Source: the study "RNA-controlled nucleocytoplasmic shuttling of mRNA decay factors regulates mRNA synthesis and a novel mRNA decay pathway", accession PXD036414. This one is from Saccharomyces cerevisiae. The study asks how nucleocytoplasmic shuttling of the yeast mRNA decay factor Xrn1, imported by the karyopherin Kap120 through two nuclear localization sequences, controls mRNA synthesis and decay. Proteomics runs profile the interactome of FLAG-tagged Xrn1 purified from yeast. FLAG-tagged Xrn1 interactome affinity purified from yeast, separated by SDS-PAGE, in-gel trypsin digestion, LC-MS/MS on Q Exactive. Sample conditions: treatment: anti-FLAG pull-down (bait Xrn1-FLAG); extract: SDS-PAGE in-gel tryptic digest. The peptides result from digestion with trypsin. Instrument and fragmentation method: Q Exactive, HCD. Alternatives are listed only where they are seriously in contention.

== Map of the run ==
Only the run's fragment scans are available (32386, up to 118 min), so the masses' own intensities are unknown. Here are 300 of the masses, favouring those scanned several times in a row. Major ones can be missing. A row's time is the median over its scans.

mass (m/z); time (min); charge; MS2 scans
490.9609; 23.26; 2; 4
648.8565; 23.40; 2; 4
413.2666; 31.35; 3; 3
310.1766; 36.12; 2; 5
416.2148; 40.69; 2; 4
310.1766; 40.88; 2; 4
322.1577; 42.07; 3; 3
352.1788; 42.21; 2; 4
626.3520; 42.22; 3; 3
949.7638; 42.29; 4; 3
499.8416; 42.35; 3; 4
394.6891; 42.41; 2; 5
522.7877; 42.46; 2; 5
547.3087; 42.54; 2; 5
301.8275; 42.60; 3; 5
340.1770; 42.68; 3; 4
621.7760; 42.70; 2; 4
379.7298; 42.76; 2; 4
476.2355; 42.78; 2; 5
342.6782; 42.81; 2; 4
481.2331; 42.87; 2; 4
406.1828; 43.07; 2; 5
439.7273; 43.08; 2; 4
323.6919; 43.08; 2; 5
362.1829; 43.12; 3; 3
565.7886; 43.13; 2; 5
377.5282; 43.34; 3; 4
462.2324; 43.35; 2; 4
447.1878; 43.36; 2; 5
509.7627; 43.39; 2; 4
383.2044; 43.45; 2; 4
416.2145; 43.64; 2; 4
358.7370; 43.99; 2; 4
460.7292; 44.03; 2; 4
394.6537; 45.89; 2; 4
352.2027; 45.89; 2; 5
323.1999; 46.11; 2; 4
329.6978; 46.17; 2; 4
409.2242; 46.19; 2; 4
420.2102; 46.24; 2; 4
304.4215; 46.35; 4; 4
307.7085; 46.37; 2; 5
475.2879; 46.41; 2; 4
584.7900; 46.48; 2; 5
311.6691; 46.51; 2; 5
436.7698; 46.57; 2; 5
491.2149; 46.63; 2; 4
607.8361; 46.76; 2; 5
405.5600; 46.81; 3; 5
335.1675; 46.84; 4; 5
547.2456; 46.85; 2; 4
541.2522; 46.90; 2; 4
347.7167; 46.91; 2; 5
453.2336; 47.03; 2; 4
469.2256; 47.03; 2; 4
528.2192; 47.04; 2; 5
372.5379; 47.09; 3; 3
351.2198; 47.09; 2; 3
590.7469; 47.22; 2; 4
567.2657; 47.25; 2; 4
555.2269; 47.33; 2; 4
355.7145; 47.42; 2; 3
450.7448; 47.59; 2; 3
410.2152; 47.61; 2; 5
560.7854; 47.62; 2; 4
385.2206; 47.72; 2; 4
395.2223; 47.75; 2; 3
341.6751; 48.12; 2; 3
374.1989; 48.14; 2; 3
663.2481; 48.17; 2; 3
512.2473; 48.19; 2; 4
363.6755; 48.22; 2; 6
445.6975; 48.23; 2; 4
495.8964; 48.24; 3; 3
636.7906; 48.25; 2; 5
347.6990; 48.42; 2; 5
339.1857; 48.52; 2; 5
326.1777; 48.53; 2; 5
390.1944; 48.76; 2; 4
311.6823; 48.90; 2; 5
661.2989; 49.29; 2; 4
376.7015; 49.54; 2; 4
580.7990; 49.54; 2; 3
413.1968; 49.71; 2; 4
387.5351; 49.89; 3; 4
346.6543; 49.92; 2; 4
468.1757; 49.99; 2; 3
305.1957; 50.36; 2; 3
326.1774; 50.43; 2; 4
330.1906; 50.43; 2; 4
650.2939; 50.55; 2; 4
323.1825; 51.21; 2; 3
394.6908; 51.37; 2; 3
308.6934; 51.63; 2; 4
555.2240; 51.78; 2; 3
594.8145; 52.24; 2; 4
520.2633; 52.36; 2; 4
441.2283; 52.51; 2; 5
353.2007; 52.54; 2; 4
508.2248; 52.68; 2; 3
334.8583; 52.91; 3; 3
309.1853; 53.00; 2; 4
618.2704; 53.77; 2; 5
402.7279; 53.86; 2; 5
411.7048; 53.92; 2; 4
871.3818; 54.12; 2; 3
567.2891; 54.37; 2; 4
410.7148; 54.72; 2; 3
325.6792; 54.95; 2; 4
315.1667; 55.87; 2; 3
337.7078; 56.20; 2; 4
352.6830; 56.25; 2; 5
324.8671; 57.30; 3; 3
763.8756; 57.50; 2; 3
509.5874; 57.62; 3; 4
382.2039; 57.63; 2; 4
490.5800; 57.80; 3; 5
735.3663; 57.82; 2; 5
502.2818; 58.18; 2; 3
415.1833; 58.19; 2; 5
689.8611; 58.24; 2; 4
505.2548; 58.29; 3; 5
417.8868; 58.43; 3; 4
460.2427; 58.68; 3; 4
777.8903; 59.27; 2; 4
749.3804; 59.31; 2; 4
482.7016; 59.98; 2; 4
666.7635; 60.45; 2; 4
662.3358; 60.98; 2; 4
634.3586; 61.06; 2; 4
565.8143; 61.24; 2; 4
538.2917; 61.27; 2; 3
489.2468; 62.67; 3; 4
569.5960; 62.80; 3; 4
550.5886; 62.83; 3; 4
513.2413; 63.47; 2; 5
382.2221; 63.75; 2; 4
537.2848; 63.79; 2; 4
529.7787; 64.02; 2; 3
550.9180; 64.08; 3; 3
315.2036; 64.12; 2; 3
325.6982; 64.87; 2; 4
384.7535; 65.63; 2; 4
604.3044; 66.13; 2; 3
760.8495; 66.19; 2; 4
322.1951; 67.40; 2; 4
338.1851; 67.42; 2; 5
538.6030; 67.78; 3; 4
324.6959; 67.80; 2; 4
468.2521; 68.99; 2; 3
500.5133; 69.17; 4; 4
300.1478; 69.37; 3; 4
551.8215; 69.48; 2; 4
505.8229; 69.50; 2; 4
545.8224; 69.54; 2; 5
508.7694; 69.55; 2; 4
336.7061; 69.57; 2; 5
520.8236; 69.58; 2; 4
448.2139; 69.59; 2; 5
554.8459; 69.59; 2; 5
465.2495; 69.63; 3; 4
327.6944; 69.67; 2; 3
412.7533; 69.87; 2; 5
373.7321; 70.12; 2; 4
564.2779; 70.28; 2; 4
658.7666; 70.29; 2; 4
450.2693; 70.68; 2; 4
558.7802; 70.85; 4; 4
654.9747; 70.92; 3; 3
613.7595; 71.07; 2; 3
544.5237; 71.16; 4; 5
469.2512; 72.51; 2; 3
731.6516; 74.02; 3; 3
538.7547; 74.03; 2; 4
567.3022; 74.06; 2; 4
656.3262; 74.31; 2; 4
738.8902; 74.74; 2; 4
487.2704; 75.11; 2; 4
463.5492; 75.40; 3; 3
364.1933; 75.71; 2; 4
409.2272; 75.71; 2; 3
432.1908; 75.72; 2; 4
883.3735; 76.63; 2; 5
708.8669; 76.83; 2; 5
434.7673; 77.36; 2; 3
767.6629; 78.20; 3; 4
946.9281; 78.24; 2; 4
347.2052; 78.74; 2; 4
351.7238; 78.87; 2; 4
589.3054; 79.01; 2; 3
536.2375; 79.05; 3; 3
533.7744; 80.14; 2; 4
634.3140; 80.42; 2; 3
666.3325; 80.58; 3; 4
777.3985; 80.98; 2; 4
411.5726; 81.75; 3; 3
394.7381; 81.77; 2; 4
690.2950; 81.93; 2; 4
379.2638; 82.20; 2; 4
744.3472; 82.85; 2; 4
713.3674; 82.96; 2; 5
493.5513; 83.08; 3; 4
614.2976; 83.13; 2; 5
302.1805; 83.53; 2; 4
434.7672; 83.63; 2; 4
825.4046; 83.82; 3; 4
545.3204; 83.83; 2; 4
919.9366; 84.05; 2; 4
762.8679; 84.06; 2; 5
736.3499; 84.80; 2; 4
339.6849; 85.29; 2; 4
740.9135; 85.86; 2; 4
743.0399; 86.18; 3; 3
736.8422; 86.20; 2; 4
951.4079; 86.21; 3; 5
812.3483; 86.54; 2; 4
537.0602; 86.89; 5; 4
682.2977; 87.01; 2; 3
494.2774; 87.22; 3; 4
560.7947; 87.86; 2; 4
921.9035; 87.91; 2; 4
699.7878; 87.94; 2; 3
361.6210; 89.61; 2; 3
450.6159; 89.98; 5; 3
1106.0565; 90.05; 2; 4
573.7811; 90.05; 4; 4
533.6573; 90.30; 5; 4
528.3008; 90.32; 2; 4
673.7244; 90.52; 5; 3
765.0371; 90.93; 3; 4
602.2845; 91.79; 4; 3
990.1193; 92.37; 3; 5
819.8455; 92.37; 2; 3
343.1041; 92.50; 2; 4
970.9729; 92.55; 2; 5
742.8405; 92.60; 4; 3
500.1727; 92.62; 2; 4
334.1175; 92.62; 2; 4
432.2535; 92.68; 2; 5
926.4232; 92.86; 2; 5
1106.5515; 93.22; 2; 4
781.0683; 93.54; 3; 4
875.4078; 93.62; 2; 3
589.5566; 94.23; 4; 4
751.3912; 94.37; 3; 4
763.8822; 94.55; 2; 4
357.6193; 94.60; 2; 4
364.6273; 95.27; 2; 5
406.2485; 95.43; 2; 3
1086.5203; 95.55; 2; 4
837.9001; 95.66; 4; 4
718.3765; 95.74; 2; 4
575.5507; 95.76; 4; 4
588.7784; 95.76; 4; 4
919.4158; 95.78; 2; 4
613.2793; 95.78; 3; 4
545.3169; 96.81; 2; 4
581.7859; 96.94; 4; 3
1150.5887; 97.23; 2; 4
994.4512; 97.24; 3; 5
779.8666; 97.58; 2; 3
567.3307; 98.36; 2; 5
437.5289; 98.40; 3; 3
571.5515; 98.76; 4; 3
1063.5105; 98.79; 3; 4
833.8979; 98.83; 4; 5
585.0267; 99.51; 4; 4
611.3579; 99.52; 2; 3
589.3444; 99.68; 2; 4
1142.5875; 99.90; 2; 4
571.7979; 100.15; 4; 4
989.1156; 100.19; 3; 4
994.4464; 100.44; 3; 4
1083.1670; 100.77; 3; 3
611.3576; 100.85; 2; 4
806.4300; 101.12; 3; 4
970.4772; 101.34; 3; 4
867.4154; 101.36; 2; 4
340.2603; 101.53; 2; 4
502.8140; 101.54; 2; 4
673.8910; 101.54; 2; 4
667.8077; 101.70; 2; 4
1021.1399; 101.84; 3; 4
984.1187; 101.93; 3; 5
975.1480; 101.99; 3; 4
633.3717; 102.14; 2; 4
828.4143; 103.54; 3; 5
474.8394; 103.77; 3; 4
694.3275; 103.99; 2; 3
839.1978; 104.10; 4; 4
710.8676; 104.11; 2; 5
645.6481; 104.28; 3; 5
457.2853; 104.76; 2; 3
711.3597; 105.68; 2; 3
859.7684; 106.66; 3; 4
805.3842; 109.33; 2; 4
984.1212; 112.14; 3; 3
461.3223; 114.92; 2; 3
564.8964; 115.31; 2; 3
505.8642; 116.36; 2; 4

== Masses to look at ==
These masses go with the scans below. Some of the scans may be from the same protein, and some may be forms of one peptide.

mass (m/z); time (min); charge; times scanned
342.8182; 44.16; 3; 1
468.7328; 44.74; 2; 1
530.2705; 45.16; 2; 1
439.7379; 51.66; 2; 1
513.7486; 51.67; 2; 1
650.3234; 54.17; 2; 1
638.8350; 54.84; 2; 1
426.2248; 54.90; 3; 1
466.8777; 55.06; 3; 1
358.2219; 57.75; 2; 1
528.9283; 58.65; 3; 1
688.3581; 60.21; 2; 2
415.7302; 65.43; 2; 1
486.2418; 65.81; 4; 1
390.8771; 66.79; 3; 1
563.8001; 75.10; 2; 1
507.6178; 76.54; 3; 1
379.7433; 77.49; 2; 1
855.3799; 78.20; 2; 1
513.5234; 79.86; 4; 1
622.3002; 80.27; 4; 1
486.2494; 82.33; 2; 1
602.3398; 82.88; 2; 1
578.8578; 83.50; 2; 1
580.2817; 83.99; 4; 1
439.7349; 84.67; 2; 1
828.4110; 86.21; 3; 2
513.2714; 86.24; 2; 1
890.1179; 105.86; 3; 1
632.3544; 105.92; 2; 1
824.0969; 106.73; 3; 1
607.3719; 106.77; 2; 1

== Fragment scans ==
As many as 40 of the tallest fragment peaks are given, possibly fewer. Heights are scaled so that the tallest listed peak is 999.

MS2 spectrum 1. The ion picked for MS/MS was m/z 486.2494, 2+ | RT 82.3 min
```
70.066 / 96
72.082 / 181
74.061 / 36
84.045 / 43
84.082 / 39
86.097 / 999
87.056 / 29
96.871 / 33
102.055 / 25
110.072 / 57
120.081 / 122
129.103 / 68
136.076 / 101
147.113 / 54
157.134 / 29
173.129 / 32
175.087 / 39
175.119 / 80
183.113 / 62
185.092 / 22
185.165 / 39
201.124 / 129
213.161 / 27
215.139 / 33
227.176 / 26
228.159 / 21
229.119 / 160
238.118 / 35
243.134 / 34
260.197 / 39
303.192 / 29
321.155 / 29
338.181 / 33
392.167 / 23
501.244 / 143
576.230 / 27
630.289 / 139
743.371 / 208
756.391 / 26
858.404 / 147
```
Peak identities: 84.045 is immonium E-H2O; 86.097 is immonium L/I; 102.055 is immonium E; 136.076 is immonium Y; 175.119 is y1; 201.124 is a2; 215.139 is internal LE-CO; 229.119 is b2; 243.134 is internal LE; 321.155 is y2-NH3; 338.181 is y2; 501.244 is y3; 630.289 is y4; 743.371 is y5; 858.404 is y6
Peptide call: LDLEYYR
ID confidence: 0.90
Could also be: none

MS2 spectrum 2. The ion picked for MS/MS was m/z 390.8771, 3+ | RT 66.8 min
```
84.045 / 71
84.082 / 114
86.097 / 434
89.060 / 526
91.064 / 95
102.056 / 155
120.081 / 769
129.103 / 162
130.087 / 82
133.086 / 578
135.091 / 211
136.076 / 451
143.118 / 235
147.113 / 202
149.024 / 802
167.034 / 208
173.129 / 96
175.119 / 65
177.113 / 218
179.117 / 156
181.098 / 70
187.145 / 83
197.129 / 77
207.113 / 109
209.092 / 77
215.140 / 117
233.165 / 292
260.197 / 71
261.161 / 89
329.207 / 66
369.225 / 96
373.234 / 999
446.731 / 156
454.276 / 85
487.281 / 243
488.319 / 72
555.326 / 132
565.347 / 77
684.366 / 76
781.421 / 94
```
Peak identities: 84.045 is immonium E-H2O; 84.082 is immonium K-NH3; 86.097 is immonium L/I; 102.056 is immonium E; 120.081 is immonium F; 129.103 is y1-H2O; 130.087 is y1-NH3; 147.113 is y1; 233.165 is a2; 260.197 is y2; 261.161 is b2; 446.731 is y8-H2O++; 454.276 is y4; 555.326 is y5; 684.366 is y6; 781.421 is y7
Peptide call: FLEPETGHIK
ID confidence: 0.99
Could also be: none

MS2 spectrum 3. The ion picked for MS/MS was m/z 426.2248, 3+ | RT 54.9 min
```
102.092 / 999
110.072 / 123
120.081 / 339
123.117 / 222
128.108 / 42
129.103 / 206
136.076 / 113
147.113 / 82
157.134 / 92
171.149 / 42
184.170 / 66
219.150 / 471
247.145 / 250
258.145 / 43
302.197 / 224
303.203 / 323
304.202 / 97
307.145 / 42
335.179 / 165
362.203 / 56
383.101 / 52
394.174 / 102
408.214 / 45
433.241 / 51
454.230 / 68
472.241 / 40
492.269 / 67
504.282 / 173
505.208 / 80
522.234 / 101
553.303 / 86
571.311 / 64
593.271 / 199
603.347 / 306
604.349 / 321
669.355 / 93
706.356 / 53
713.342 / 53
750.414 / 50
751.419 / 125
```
Peak identities: 129.103 is y1-H2O; 147.113 is y1; 258.145 is b2; 307.145 is y2; 394.174 is y3; 433.241 is b8-H2O++; 454.230 is b4-H2O; 472.241 is b4; 505.208 is y4-NH3; 522.234 is y4; 553.303 is b5-H2O; 571.311 is b5; 593.271 is y5; 706.356 is y6
Peptide call: EKDVVLAQSC[Carbamidomethyl]K
ID confidence: 0.99
Could also be: none

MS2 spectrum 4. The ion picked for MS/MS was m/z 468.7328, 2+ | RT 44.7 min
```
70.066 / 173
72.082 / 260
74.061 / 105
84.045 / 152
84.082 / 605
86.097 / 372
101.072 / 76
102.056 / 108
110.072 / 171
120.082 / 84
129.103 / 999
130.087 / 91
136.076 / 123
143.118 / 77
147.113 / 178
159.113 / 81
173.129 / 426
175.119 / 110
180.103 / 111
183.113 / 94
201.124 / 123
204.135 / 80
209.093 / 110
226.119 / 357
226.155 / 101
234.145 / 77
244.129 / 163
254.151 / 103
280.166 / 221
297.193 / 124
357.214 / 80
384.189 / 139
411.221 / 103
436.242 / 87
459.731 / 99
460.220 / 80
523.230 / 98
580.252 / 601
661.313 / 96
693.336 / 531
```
Peak identities: 74.061 is immonium T; 84.082 is immonium K-NH3; 86.097 is immonium L/I; 175.119 is y1; 226.119 is b2-H2O; 244.129 is b2; 357.214 is b3; 411.221 is y7++; 459.731 is prec-H2O++; 460.220 is prec-NH3++; 523.230 is y4; 580.252 is y5; 693.336 is y6
Peptide call: DKLGTC[Carbamidomethyl]SR
ID confidence: 0.99
Could also be: none

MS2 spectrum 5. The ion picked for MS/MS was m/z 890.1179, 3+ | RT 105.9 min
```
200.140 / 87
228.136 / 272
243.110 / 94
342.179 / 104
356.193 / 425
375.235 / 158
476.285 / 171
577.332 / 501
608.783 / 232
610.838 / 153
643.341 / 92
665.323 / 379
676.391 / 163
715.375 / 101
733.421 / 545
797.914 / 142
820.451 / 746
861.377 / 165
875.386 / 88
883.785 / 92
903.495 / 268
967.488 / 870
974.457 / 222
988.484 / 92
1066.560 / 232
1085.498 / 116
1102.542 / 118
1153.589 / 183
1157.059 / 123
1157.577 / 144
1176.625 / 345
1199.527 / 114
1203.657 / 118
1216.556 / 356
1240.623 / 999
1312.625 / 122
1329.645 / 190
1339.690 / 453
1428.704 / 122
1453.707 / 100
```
Peak identities: 200.140 is a2; 228.136 is b2; 243.110 is internal NQ; 342.179 is internal LNN; 356.193 is b3; 375.235 is y3; 476.285 is y4; 577.332 is y5; 676.391 is y6; 733.421 is y7; 820.451 is y8; 875.386 is b8; 903.495 is y9-CH4SO; 967.488 is y9; 988.484 is b9; 1066.560 is y10; 1085.498 is b10-NH3; 1153.589 is y11; 1157.059 is y22++; 1176.625 is y12-CH4SO; 1199.527 is b11-NH3; 1216.556 is b11; 1240.623 is y12; 1312.625 is b12-NH3; 1329.645 is b12; 1339.690 is y13; 1428.704 is b13
Peptide call: LNQPSYGDLNNLVSSVM[Oxidation]SGVTTSLR
ID confidence: 0.99
Could also be: none

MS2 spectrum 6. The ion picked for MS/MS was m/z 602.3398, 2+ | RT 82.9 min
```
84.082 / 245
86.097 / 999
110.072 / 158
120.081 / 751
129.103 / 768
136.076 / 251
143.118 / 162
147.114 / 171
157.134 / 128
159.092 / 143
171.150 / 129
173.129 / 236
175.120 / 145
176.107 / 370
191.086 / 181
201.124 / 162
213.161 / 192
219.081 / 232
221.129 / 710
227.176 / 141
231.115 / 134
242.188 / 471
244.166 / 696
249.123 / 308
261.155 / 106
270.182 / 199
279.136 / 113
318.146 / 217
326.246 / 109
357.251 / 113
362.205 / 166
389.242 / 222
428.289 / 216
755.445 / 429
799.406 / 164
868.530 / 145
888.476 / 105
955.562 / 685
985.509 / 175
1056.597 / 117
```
Peak identities: 84.082 is immonium K-NH3; 86.097 is immonium L/I; 120.081 is immonium F; 129.103 is y1-H2O; 147.114 is y1; 173.129 is internal SI-CO; 201.124 is internal SI; 221.129 is a2; 231.115 is b2-H2O; 244.166 is y2; 249.123 is b2; 318.146 is b3-H2O; 357.251 is y3; 428.289 is y4; 755.445 is y7; 868.530 is y8; 955.562 is y9
Peptide call: FTSINNVALPK
ID confidence: 0.99
Could also be: none

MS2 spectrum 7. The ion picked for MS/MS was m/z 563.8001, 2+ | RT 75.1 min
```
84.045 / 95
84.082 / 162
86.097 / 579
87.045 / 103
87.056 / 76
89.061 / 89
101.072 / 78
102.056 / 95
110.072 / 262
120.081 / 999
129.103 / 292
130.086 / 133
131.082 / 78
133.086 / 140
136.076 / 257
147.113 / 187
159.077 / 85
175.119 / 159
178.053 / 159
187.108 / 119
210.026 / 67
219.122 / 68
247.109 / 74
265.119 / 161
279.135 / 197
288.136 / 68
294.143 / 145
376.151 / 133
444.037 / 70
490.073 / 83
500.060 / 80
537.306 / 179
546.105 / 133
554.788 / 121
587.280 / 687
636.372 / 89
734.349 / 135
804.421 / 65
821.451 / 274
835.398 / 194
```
Peak identities: 84.045 is immonium Q-NH3; 84.082 is immonium K-NH3; 101.072 is immonium Q; 120.081 is immonium F; 129.103 is y1-H2O; 130.086 is y1-NH3; 131.082 is a2; 136.076 is immonium Y; 147.113 is y1; 159.077 is b2; 288.136 is b3-H2O; 537.306 is y4; 554.788 is prec-H2O++; 636.372 is y5; 804.421 is y7-NH3; 821.451 is y7
Peptide call: GTFGQVYQVK
ID confidence: 0.99
Could also be: none

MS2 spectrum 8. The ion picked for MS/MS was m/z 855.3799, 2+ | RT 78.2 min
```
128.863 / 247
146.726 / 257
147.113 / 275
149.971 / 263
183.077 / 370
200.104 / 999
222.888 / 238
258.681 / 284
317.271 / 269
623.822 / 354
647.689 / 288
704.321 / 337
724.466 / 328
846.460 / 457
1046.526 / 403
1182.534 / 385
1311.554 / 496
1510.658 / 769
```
Peak identities: 147.113 is y1; 183.077 is b2-NH3; 200.104 is b2; 1311.554 is y11; 1510.658 is y13
Peptide call: AQAQEDEDDDFISVK
ID confidence: 0.90
Could also be: none

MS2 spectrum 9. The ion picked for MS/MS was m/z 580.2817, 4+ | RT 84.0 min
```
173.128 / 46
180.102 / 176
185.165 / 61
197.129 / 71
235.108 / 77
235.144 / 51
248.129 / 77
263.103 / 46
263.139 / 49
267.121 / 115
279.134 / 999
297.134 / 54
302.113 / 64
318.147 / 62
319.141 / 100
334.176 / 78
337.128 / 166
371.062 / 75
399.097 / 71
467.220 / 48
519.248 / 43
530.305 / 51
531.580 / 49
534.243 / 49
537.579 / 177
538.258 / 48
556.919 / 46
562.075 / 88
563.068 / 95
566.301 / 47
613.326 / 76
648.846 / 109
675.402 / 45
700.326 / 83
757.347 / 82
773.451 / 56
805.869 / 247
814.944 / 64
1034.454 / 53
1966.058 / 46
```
Peak identities: no assignments
Peptide call: no reliable match

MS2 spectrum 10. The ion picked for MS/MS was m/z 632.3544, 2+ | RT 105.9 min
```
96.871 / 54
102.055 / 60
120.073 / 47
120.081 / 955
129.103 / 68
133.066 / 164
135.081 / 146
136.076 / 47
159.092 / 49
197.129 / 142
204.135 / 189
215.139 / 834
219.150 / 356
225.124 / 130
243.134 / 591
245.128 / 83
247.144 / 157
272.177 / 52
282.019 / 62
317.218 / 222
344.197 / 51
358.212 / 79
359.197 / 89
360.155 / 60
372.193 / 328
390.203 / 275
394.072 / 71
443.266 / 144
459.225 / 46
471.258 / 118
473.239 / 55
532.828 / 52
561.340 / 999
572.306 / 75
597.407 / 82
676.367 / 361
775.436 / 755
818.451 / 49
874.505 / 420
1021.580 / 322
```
Peak identities: 102.055 is a1; 120.081 is immonium F; 129.103 is y1-H2O; 204.135 is y2; 215.139 is a2; 219.150 is internal FV-CO; 225.124 is b2-H2O; 243.134 is b2; 245.128 is internal PF; 247.144 is internal FV; 317.218 is y3; 358.212 is internal PFI; 360.155 is internal DPF; 372.193 is b3-H2O; 390.203 is b3; 459.225 is internal VDPF; 471.258 is b4-H2O; 473.239 is internal DPFI; 561.340 is y5; 676.367 is y6; 775.436 is y7; 874.505 is y8; 1021.580 is y9
Peptide call: ELFVVDPFIGK
ID confidence: 0.99
Could also be: none

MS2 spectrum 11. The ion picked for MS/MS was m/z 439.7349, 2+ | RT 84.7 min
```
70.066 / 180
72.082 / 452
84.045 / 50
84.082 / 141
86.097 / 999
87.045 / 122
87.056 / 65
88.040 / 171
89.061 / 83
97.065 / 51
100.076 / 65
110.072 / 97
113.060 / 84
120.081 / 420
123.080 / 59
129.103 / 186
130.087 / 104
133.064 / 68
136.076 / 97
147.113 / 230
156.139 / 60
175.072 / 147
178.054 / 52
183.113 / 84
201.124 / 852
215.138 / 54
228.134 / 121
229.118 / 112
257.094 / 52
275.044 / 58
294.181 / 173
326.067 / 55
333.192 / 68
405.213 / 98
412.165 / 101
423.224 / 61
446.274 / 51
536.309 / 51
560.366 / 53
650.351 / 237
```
Peak identities: 84.045 is immonium E-H2O; 84.082 is immonium K-NH3; 86.097 is immonium L/I; 87.056 is immonium N; 88.040 is a1; 120.081 is immonium F; 129.103 is y1-H2O; 130.087 is y1-NH3; 147.113 is y1; 201.124 is a2; 228.134 is internal LN; 229.118 is b2; 294.181 is y2; 405.213 is y3-H2O; 423.224 is y3; 536.309 is y4; 650.351 is y5
Peptide call: DLNIEFK
ID confidence: 0.99
Could also be: none

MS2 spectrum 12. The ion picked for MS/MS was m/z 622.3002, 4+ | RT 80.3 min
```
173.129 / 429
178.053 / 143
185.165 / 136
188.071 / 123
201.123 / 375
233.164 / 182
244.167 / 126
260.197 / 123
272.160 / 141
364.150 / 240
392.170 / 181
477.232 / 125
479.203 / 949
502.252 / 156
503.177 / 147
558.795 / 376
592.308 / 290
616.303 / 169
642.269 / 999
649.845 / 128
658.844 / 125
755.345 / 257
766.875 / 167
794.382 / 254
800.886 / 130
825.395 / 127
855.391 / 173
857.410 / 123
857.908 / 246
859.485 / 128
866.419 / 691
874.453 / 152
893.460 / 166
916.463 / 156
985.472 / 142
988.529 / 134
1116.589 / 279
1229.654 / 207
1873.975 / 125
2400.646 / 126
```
Peak identities: 173.129 is a2; 201.123 is b2; 244.167 is a3; 272.160 is b3; 392.170 is y3; 479.203 is y4; 502.252 is b10++; 558.795 is b11++; 642.269 is y5; 649.845 is b13-H2O++; 658.844 is b13++; 755.345 is y6; 857.410 is b17-H2O++; 857.908 is b17-NH3++; 866.419 is b17++; 985.472 is b10-H2O; 1116.589 is b11; 1229.654 is b12
Peptide call: SIAAGEHHSLILSQDGDLYSC[Carbamidomethyl]GR
ID confidence: 0.90
Could also be: none

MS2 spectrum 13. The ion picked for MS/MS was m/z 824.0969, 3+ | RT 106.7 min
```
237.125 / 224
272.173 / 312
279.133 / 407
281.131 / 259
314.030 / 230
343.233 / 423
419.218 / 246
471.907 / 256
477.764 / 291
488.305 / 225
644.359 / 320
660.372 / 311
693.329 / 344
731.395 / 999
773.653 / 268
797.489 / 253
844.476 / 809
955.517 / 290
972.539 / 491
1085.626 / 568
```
Peak identities: 237.125 is a2; 343.233 is y3; 477.764 is y9-H2O++; 644.359 is y6; 731.395 is y7; 844.476 is y8; 955.517 is y9-NH3; 972.539 is y9; 1085.626 is y10
Peptide call: YTNVFNLASNNFLQLSATEPVK
ID confidence: 0.90
Could also be: none

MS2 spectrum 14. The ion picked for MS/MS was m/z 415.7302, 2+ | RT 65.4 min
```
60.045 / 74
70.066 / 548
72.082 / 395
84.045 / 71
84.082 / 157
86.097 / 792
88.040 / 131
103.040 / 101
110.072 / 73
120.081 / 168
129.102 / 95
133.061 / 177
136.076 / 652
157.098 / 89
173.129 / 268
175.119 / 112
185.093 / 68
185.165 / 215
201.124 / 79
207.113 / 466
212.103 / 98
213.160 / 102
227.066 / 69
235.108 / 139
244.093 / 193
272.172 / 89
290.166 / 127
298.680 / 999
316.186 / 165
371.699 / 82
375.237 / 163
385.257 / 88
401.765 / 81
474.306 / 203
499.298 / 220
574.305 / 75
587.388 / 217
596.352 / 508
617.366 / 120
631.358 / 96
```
Peak identities: 70.066 is immonium P; 86.097 is immonium L/I; 136.076 is immonium Y; 175.119 is y1; 207.113 is a2; 212.103 is internal PN; 235.108 is b2; 272.172 is y2; 290.166 is y5-NH3++; 298.680 is y5++; 385.257 is y3; 499.298 is y4; 596.352 is y5
Peptide call: YAPNLPR
ID confidence: 0.99
Could also be: none

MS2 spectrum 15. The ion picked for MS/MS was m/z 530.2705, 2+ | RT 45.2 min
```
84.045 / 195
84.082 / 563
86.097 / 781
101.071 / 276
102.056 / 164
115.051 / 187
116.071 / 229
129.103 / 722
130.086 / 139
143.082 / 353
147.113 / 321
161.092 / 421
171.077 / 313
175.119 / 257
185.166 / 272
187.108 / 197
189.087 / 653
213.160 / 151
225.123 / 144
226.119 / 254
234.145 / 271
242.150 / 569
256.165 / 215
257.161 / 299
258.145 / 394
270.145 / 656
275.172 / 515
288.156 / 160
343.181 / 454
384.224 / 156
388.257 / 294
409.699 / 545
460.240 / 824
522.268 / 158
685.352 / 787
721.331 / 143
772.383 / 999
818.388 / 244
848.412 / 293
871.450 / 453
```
Peak identities: 84.045 is immonium E-H2O; 84.082 is immonium K-NH3; 101.071 is immonium Q; 102.056 is immonium E; 129.103 is y1-H2O; 130.086 is y1-NH3; 147.113 is y1; 161.092 is a2; 171.077 is b2-H2O; 187.108 is internal VS; 189.087 is b2; 226.119 is internal PQ; 234.145 is y2; 270.145 is b3-H2O; 288.156 is b3; 343.181 is y6++; 460.240 is y4; 685.352 is y6; 772.383 is y7; 871.450 is y8
Peptide call: STVSPQPESK
ID confidence: 0.99
Could also be: none

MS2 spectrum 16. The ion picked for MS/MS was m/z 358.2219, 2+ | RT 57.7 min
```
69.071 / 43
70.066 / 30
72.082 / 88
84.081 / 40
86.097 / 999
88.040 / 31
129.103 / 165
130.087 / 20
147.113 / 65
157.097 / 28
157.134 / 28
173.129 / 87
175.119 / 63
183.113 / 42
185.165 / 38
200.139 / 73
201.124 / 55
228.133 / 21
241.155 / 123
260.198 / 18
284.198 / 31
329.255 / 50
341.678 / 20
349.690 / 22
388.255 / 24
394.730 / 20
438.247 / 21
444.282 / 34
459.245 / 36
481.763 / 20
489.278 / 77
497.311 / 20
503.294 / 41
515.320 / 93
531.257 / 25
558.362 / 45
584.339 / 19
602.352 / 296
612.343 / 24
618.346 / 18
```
Peak identities: 70.066 is immonium P; 84.081 is immonium K-NH3; 86.097 is immonium L/I; 129.103 is y1-H2O; 130.087 is y1-NH3; 147.113 is y1; 173.129 is a2; 183.113 is b2-H2O; 201.124 is b2; 260.198 is y2; 444.282 is y4; 497.311 is y5-H2O; 515.320 is y5; 584.339 is y6-H2O; 602.352 is y6
Peptide call: ISASPLK
ID confidence: 0.99
Could also be: none

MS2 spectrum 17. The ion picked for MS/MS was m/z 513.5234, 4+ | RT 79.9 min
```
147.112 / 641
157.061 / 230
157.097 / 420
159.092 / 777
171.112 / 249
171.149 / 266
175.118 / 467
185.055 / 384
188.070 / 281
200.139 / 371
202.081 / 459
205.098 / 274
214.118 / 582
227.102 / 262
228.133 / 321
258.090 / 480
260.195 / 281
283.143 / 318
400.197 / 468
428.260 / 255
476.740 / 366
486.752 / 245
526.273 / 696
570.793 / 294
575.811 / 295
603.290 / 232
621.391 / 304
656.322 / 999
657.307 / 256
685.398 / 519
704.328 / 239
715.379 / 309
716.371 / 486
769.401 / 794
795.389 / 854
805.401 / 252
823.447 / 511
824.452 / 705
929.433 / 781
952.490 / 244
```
Peak identities: 175.118 is y1; 476.740 is y7++; 526.273 is y8++; 575.811 is y9++; 603.290 is b5; 716.371 is b6; 805.401 is y6
Peptide call: KIC[Carbamidomethyl]SNLNAVVFQDHHLR
ID confidence: 0.90
Could also be: none

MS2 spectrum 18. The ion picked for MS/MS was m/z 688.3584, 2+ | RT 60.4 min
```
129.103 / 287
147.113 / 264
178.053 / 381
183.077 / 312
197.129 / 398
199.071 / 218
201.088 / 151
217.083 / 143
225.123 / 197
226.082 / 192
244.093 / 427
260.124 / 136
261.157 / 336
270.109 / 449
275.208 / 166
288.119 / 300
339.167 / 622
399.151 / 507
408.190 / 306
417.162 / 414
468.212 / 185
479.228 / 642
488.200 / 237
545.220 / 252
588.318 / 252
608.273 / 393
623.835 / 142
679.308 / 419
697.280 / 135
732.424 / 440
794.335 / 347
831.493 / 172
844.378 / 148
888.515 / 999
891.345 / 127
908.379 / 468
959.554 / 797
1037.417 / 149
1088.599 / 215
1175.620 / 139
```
Peak identities: 129.103 is y1-H2O; 147.113 is y1; 183.077 is b2-H2O; 199.071 is internal SE-H2O; 201.088 is b2; 217.083 is internal SE; 260.124 is a3; 270.109 is b3-H2O; 275.208 is y2; 288.119 is b3; 399.151 is b4-H2O; 417.162 is b4; 488.200 is b5; 545.220 is b6; 588.318 is y11++; 623.835 is y12++; 732.424 is y6; 831.493 is y7; 888.515 is y8; 959.554 is y9; 1088.599 is y10; 1175.620 is y11
Peptide call: [Acetyl]-SASEAGVTEQVKK
ID confidence: 0.99
Could also be: none

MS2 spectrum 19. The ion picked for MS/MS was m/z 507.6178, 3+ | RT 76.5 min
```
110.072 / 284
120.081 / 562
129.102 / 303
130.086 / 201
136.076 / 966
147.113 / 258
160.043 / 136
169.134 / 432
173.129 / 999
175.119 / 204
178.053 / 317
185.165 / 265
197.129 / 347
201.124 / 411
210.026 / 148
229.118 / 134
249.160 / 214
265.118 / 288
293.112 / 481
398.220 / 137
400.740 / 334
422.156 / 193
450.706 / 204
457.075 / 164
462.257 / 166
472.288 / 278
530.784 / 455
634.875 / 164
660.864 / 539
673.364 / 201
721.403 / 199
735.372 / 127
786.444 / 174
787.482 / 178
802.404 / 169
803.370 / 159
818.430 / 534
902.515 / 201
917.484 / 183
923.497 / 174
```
Peak identities: 110.072 is immonium H; 120.081 is immonium F; 173.129 is a2; 175.119 is y1; 201.124 is b2; 398.220 is internal FIH; 462.257 is y8++; 472.288 is y4; 530.784 is y9++; 660.864 is y11++; 673.364 is y6; 786.444 is y7
Peptide call: SIFIHHINSPISR
ID confidence: 0.99
Could also be: none

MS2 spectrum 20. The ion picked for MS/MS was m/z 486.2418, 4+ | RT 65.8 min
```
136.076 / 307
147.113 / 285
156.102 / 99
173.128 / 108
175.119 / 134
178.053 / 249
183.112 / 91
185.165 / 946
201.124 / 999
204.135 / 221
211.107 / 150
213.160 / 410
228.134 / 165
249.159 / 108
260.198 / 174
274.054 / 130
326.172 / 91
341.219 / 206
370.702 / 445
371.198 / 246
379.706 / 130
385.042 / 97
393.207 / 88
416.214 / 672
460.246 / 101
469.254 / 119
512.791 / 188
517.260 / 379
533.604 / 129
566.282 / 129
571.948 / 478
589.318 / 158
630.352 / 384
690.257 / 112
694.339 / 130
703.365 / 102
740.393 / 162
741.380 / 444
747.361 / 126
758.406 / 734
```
Peak identities: 147.113 is y1; 201.124 is a2; 211.107 is b2-H2O; 512.791 is y8++; 533.604 is y13+++; 571.948 is y14+++
Peptide call: DIDSDEKDLKEQHIEK
ID confidence: 0.90
Could also be: none
Likely co-fragmented peptide: LVQITPDGK [z=2] - 204.135 is y2; 213.160 is b2; 341.219 is b3; 416.214 is y4; 517.260 is y5; 758.406 is y7

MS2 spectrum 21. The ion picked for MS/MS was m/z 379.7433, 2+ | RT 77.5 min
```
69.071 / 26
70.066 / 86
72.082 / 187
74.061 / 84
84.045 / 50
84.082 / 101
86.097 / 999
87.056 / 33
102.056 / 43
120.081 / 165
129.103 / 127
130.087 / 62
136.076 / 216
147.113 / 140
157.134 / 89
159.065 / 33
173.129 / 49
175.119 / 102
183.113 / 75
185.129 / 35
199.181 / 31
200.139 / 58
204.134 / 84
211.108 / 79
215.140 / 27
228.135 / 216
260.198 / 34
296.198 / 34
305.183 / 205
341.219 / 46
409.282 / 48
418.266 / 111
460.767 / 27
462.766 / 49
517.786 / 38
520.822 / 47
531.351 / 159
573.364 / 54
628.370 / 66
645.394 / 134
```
Peak identities: 74.061 is immonium T; 84.082 is immonium K-NH3; 86.097 is immonium L/I; 87.056 is immonium N; 129.103 is y1-H2O; 130.087 is y1-NH3; 147.113 is y1; 200.139 is a2; 204.134 is y2; 211.108 is b2-NH3; 215.140 is internal LT; 228.135 is b2; 305.183 is y3; 341.219 is b3; 418.266 is y4; 531.351 is y5; 628.370 is y6-NH3; 645.394 is y6
Peptide call: LNLLTGK
ID confidence: 0.99
Could also be: none

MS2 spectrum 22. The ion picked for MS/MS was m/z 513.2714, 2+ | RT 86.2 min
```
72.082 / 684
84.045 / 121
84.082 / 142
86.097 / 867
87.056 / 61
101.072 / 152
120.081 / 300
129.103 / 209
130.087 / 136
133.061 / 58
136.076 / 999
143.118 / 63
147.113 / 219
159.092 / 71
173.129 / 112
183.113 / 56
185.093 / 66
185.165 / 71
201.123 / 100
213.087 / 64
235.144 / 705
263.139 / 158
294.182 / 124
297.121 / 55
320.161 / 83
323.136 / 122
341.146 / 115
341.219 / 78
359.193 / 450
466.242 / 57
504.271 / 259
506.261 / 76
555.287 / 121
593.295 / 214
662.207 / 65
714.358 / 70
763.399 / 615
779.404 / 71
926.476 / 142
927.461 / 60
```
Peak identities: 72.082 is immonium V; 84.082 is immonium K-NH3; 86.097 is immonium L/I; 120.081 is immonium F; 129.103 is y1-H2O; 130.087 is y1-NH3; 136.076 is immonium Y; 147.113 is y1; 173.129 is internal IS-CO; 183.113 is internal IS-H2O; 185.093 is internal PD-CO; 201.123 is internal IS; 213.087 is internal PD; 235.144 is a2; 263.139 is b2; 320.161 is b3; 359.193 is y3; 506.261 is y4; 593.295 is y5; 763.399 is y7
Peptide call: VYGISFPDK
ID confidence: 0.99
Could also be: none

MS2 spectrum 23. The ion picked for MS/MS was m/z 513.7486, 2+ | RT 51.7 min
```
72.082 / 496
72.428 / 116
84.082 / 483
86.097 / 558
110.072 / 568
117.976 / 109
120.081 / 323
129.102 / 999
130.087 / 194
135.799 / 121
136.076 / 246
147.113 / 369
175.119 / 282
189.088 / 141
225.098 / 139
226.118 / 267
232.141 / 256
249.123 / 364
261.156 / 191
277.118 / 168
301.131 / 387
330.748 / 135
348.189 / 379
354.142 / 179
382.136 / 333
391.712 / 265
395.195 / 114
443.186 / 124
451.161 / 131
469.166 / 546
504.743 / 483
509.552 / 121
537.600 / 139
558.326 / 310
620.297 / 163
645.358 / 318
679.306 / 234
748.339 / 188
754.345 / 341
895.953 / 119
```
Peak identities: 84.082 is immonium K-NH3; 86.097 is immonium L/I; 110.072 is immonium H; 129.102 is y1-H2O; 130.087 is y1-NH3; 147.113 is y1; 225.098 is internal HS; 261.156 is y2; 348.189 is y3; 354.142 is a3; 382.136 is b3; 391.712 is y7++; 451.161 is b4-H2O; 469.166 is b4; 504.743 is prec-H2O++; 558.326 is y5; 645.358 is y6; 679.306 is b6
Peptide call: [Acetyl]-SDHSPISNK
ID confidence: 0.99
Could also be: none

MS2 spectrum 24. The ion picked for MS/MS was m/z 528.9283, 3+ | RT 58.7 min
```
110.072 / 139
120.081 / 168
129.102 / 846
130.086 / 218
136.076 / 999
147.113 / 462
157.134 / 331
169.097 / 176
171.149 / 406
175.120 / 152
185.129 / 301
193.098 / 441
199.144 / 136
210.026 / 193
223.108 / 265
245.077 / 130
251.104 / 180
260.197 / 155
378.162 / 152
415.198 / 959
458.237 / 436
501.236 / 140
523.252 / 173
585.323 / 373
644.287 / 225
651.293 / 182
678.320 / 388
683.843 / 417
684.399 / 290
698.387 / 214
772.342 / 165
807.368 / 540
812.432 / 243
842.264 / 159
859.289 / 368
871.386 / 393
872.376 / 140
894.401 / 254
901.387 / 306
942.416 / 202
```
Peak identities: 110.072 is immonium H; 129.102 is y1-H2O; 130.086 is y1-NH3; 147.113 is y1; 378.162 is y6-NH3++; 523.252 is prec-NH3+++; 585.323 is b5; 644.287 is y5; 651.293 is b11++; 684.399 is b6; 772.342 is y6; 901.387 is y7
Peptide call: KIDEVVEQC[Carbamidomethyl]EAHK
ID confidence: 0.99
Could also be: none

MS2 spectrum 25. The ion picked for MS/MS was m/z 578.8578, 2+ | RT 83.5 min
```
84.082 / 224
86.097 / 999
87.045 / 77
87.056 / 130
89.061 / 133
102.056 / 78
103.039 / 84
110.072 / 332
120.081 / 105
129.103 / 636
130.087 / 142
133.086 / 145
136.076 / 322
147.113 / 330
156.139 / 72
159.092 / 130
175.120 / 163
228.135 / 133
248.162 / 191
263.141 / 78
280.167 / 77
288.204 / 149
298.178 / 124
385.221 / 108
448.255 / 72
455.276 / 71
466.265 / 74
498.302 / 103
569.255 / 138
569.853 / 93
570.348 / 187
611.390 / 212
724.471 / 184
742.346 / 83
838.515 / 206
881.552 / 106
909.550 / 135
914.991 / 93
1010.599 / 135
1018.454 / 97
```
Peak identities: 84.082 is immonium K-NH3; 86.097 is immonium L/I; 87.056 is immonium N; 129.103 is y1-H2O; 130.087 is y1-NH3; 147.113 is y1; 228.135 is internal LN; 248.162 is y2; 385.221 is b3; 455.276 is b8++; 498.302 is b4; 569.853 is prec-H2O++; 570.348 is prec-NH3++; 611.390 is b5; 724.471 is b6; 838.515 is b7; 881.552 is a8; 909.550 is b8; 1010.599 is b9
Peptide call: RLDLILNATK
ID confidence: 0.99
Could also be: none

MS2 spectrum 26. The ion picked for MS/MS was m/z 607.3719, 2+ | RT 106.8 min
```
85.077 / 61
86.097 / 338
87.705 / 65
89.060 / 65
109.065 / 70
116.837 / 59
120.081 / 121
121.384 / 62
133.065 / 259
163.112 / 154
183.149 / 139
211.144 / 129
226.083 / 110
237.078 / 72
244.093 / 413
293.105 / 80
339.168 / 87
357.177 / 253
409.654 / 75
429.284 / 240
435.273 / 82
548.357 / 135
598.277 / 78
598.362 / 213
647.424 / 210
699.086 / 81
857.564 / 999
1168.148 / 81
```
Peak identities: 86.097 is immonium L/I; 120.081 is immonium F; 183.149 is internal IP-CO; 211.144 is internal IP; 226.083 is b2-H2O; 244.093 is b2; 339.168 is b3-H2O; 357.177 is b3; 429.284 is y7++; 435.273 is y3; 548.357 is y4; 598.362 is prec-H2O++; 647.424 is y5; 857.564 is y7
Peptide call: QDIPIVIIFR
ID confidence: 0.99
Could also be: none

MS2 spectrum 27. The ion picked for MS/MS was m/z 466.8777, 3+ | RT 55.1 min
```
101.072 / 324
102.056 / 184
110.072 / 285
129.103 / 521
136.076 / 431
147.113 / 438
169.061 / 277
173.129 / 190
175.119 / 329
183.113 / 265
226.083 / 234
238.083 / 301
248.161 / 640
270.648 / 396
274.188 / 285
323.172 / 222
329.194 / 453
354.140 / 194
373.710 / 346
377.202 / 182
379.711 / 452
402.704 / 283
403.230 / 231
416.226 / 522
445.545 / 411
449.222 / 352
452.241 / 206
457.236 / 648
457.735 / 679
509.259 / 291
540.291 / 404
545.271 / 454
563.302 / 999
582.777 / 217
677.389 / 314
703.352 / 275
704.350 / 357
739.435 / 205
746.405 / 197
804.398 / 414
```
Peak identities: 102.056 is immonium E; 110.072 is immonium H; 136.076 is immonium Y; 175.119 is y1; 270.648 is y4++; 274.188 is y2; 402.704 is y6++; 403.230 is y3; 445.545 is prec-CH4SO+++; 452.241 is y7++; 509.259 is y8++; 540.291 is y4; 582.777 is y9++; 703.352 is y5; 804.398 is y6
Peptide call: M[Oxidation]SM[Oxidation]NVTYHEVR
ID confidence: 0.99
Could also be: none

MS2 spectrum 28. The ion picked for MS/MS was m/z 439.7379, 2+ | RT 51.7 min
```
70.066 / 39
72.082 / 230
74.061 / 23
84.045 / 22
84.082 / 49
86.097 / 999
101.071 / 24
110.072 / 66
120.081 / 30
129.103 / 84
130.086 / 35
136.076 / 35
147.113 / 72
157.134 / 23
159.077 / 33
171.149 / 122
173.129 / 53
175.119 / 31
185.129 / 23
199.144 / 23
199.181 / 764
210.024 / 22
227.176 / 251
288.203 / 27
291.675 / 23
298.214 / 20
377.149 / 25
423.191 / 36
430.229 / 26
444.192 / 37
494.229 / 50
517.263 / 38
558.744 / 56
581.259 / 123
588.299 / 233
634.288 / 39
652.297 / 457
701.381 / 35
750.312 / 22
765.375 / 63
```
Peak identities: 84.045 is immonium E-H2O; 84.082 is immonium K-NH3; 86.097 is immonium L/I; 129.103 is y1-H2O; 130.086 is y1-NH3; 147.113 is y1; 157.134 is internal LA-CO; 159.077 is internal AS; 185.129 is internal LA; 199.181 is a2; 227.176 is b2; 298.214 is b3; 377.149 is internal ASAM[Oxidation]; 423.191 is y3; 430.229 is y4-CH4SO; 494.229 is y4; 517.263 is y5-CH4SO; 581.259 is y5; 588.299 is y6-CH4SO; 634.288 is y6-H2O; 652.297 is y6; 701.381 is y7-CH4SO; 765.375 is y7
Peptide call: LLASAM[Oxidation]EK
ID confidence: 0.99
Could also be: none

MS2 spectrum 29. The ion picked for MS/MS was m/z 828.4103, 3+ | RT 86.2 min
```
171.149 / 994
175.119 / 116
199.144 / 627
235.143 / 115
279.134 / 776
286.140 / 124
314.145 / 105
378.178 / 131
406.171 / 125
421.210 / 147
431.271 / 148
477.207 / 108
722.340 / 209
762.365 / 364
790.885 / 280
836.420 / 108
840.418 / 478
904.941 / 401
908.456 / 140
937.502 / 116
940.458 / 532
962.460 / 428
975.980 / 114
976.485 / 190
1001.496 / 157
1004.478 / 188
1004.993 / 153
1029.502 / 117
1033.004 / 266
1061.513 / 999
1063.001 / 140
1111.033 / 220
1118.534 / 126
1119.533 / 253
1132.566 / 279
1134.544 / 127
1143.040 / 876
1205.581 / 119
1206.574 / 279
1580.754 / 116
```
Peak identities: 171.149 is a2; 175.119 is y1; 199.144 is b2; 431.271 is y3; 762.365 is y22+++; 790.885 is y14++; 840.418 is y15++; 904.941 is y16++; 908.456 is y17-CH4SO++; 940.458 is y17++; 962.460 is y8; 975.980 is y18++; 976.485 is y18++ isotope; 1004.478 is y19++; 1033.004 is y20++; 1061.513 is y9; 1132.566 is y10; 1134.544 is y22-NH3++; 1143.040 is y22++; 1580.754 is y14
Peptide call: VVYGGGAAEVTM[Oxidation]SLAVSEEADKQR
ID confidence: 0.99
Could also be: none

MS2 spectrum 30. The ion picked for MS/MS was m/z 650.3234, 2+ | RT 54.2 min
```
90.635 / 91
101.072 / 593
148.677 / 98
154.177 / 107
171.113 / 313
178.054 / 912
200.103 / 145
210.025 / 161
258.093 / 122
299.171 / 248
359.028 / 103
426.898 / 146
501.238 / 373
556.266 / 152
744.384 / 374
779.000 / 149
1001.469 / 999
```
Peak identities: 101.072 is immonium Q; 171.113 is b2; 200.103 is internal AQ; 299.171 is b3; 501.238 is y9++; 556.266 is y10-H2O++; 744.384 is y7; 1001.469 is y9
Peptide call: VAQPC[Carbamidomethyl]PGETVNK
ID confidence: 0.90
Could also be: none

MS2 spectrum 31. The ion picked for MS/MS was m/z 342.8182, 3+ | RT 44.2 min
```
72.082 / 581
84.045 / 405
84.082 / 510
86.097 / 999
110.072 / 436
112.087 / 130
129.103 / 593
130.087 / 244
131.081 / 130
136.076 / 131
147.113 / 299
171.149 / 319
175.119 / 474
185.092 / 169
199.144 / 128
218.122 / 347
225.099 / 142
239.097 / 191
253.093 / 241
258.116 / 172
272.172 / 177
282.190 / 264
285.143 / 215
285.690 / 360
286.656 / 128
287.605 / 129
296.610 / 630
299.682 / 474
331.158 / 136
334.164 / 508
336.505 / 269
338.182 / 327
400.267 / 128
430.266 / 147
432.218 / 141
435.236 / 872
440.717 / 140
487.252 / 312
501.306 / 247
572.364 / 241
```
Peak identities: 110.072 is immonium H; 112.087 is immonium R-NH3; 136.076 is immonium Y; 175.119 is y1; 218.122 is y3++; 225.099 is b2; 239.097 is b4++; 287.605 is b5-H2O++; 296.610 is b5++; 334.164 is a3; 338.182 is y2; 435.236 is y3
Peptide call: SHHDDPYR
ID confidence: 0.99
Could also be: none

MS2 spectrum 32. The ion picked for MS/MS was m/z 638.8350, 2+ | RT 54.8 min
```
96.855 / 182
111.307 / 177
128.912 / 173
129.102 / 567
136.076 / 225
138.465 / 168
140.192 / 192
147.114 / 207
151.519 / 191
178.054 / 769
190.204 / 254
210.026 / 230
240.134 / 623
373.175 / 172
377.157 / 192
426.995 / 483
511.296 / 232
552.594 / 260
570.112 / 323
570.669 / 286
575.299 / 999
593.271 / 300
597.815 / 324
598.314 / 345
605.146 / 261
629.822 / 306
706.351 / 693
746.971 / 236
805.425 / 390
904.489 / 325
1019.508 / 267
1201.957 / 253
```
The same neutral mass as scan 3, in a different charge state and at about the same time. Shared peaks include that scan's y1, y5 and y6.
Peak identities: 129.102 is y1-H2O; 147.114 is y1; 240.134 is b2-H2O; 373.175 is b3; 593.271 is y5; 629.822 is prec-H2O++; 706.351 is y6; 805.425 is y7; 904.489 is y8; 1019.508 is y9
Peptide call: EKDVVLAQSC[Carbamidomethyl]K
ID confidence: 0.99
Could also be: none

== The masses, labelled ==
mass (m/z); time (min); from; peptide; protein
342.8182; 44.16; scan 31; SHHDDPYR; LCB1
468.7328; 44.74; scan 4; DKLGTC[Carbamidomethyl]SR; CCT5
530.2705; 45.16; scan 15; STVSPQPESK; TIF4631
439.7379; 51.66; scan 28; LLASAM[Oxidation]EK; HSP60
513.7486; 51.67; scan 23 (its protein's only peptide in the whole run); [Acetyl]-SDHSPISNK; TPO1 (rests on one peptide)
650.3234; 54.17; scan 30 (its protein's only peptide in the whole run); VAQPC[Carbamidomethyl]PGETVNK; INP53 (rests on one peptide)
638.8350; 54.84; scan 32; EKDVVLAQSC[Carbamidomethyl]K; GCD6
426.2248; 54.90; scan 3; EKDVVLAQSC[Carbamidomethyl]K; GCD6
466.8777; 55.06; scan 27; M[Oxidation]SM[Oxidation]NVTYHEVR; GCD6
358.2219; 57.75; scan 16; ISASPLK; GCD6
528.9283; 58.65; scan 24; KIDEVVEQC[Carbamidomethyl]EAHK; QNS1
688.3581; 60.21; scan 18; [Acetyl]-SASEAGVTEQVKK; THS1
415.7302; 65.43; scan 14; YAPNLPR; YBT1
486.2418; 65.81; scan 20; DIDSDEKDLKEQHIEK; ADE17
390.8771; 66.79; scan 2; FLEPETGHIK; YBT1
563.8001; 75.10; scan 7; GTFGQVYQVK; SCH9
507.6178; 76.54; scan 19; SIFIHHINSPISR; YBT1
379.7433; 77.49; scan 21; LNLLTGK; TIF4631 (or a close relative)
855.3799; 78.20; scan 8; AQAQEDEDDDFISVK; HCA4 (or a close relative)
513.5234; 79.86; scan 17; KIC[Carbamidomethyl]SNLNAVVFQDHHLR; NOP12
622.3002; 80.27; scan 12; SIAAGEHHSLILSQDGDLYSC[Carbamidomethyl]GR; SRM1
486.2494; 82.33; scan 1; LDLEYYR; PHO90
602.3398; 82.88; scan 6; FTSINNVALPK; PHO90
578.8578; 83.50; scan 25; RLDLILNATK; QNS1
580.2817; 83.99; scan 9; unknown; -
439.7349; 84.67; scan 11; DLNIEFK; YBT1
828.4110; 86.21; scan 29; VVYGGGAAEVTM[Oxidation]SLAVSEEADKQR; CCT5
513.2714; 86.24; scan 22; VYGISFPDK; THS1
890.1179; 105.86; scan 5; LNQPSYGDLNNLVSSVM[Oxidation]SGVTTSLR; TUB2
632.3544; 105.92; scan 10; ELFVVDPFIGK; CCT5
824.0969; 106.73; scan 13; YTNVFNLASNNFLQLSATEPVK; LCB1
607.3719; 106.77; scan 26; QDIPIVIIFR; RPB2

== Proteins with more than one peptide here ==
- Scans 1 and 6: 2 peptides of Low-affinity phosphate transporter PHO90 (PHO90, P39535). These scans cover residues 380-386 and 397-407 of its 881 residues.
- Scans 2, 11, 14 and 19: 4 peptides of ATP-dependent bile acid permease (YBT1, P32386). These scans cover residues 228-240, 714-720, 1390-1396 and 1431-1440 of its 1661 residues.
- Scans 3, 16, 27 and 32: 3 peptides of Translation initiation factor eIF2B subunit epsilon (GCD6, P32501). These scans cover residues 328-338, 432-438 and 575-585 of its 712 residues.
- Scans 4, 10 and 29: 3 peptides of T-complex protein 1 subunit epsilon (CCT5, P40413). These scans cover residues 372-379, 439-462 and 524-534 of its 562 residues.
- Scans 13 and 31: 2 peptides of Serine palmitoyltransferase 1 (LCB1, P25045). These scans cover residues 49-56 and 144-165 of its 558 residues.
- Scans 15 and 21: 2 peptides of Eukaryotic initiation factor 4F subunit p150 (TIF4631, P39935). These scans cover residues 160-169 and 756-762 of its 952 residues. 1 of the peptides could also come from a close relative.
- Scans 18 and 22: 2 peptides of Threonine--tRNA ligase, cytoplasmic (THS1, P04801). These scans cover residues 2-14 and 304-312 of its 734 residues.
- Scans 24 and 25: 2 peptides of Glutamine-dependent NAD(+) synthetase (QNS1, P38795). These scans cover residues 212-221 and 692-704 of its 714 residues.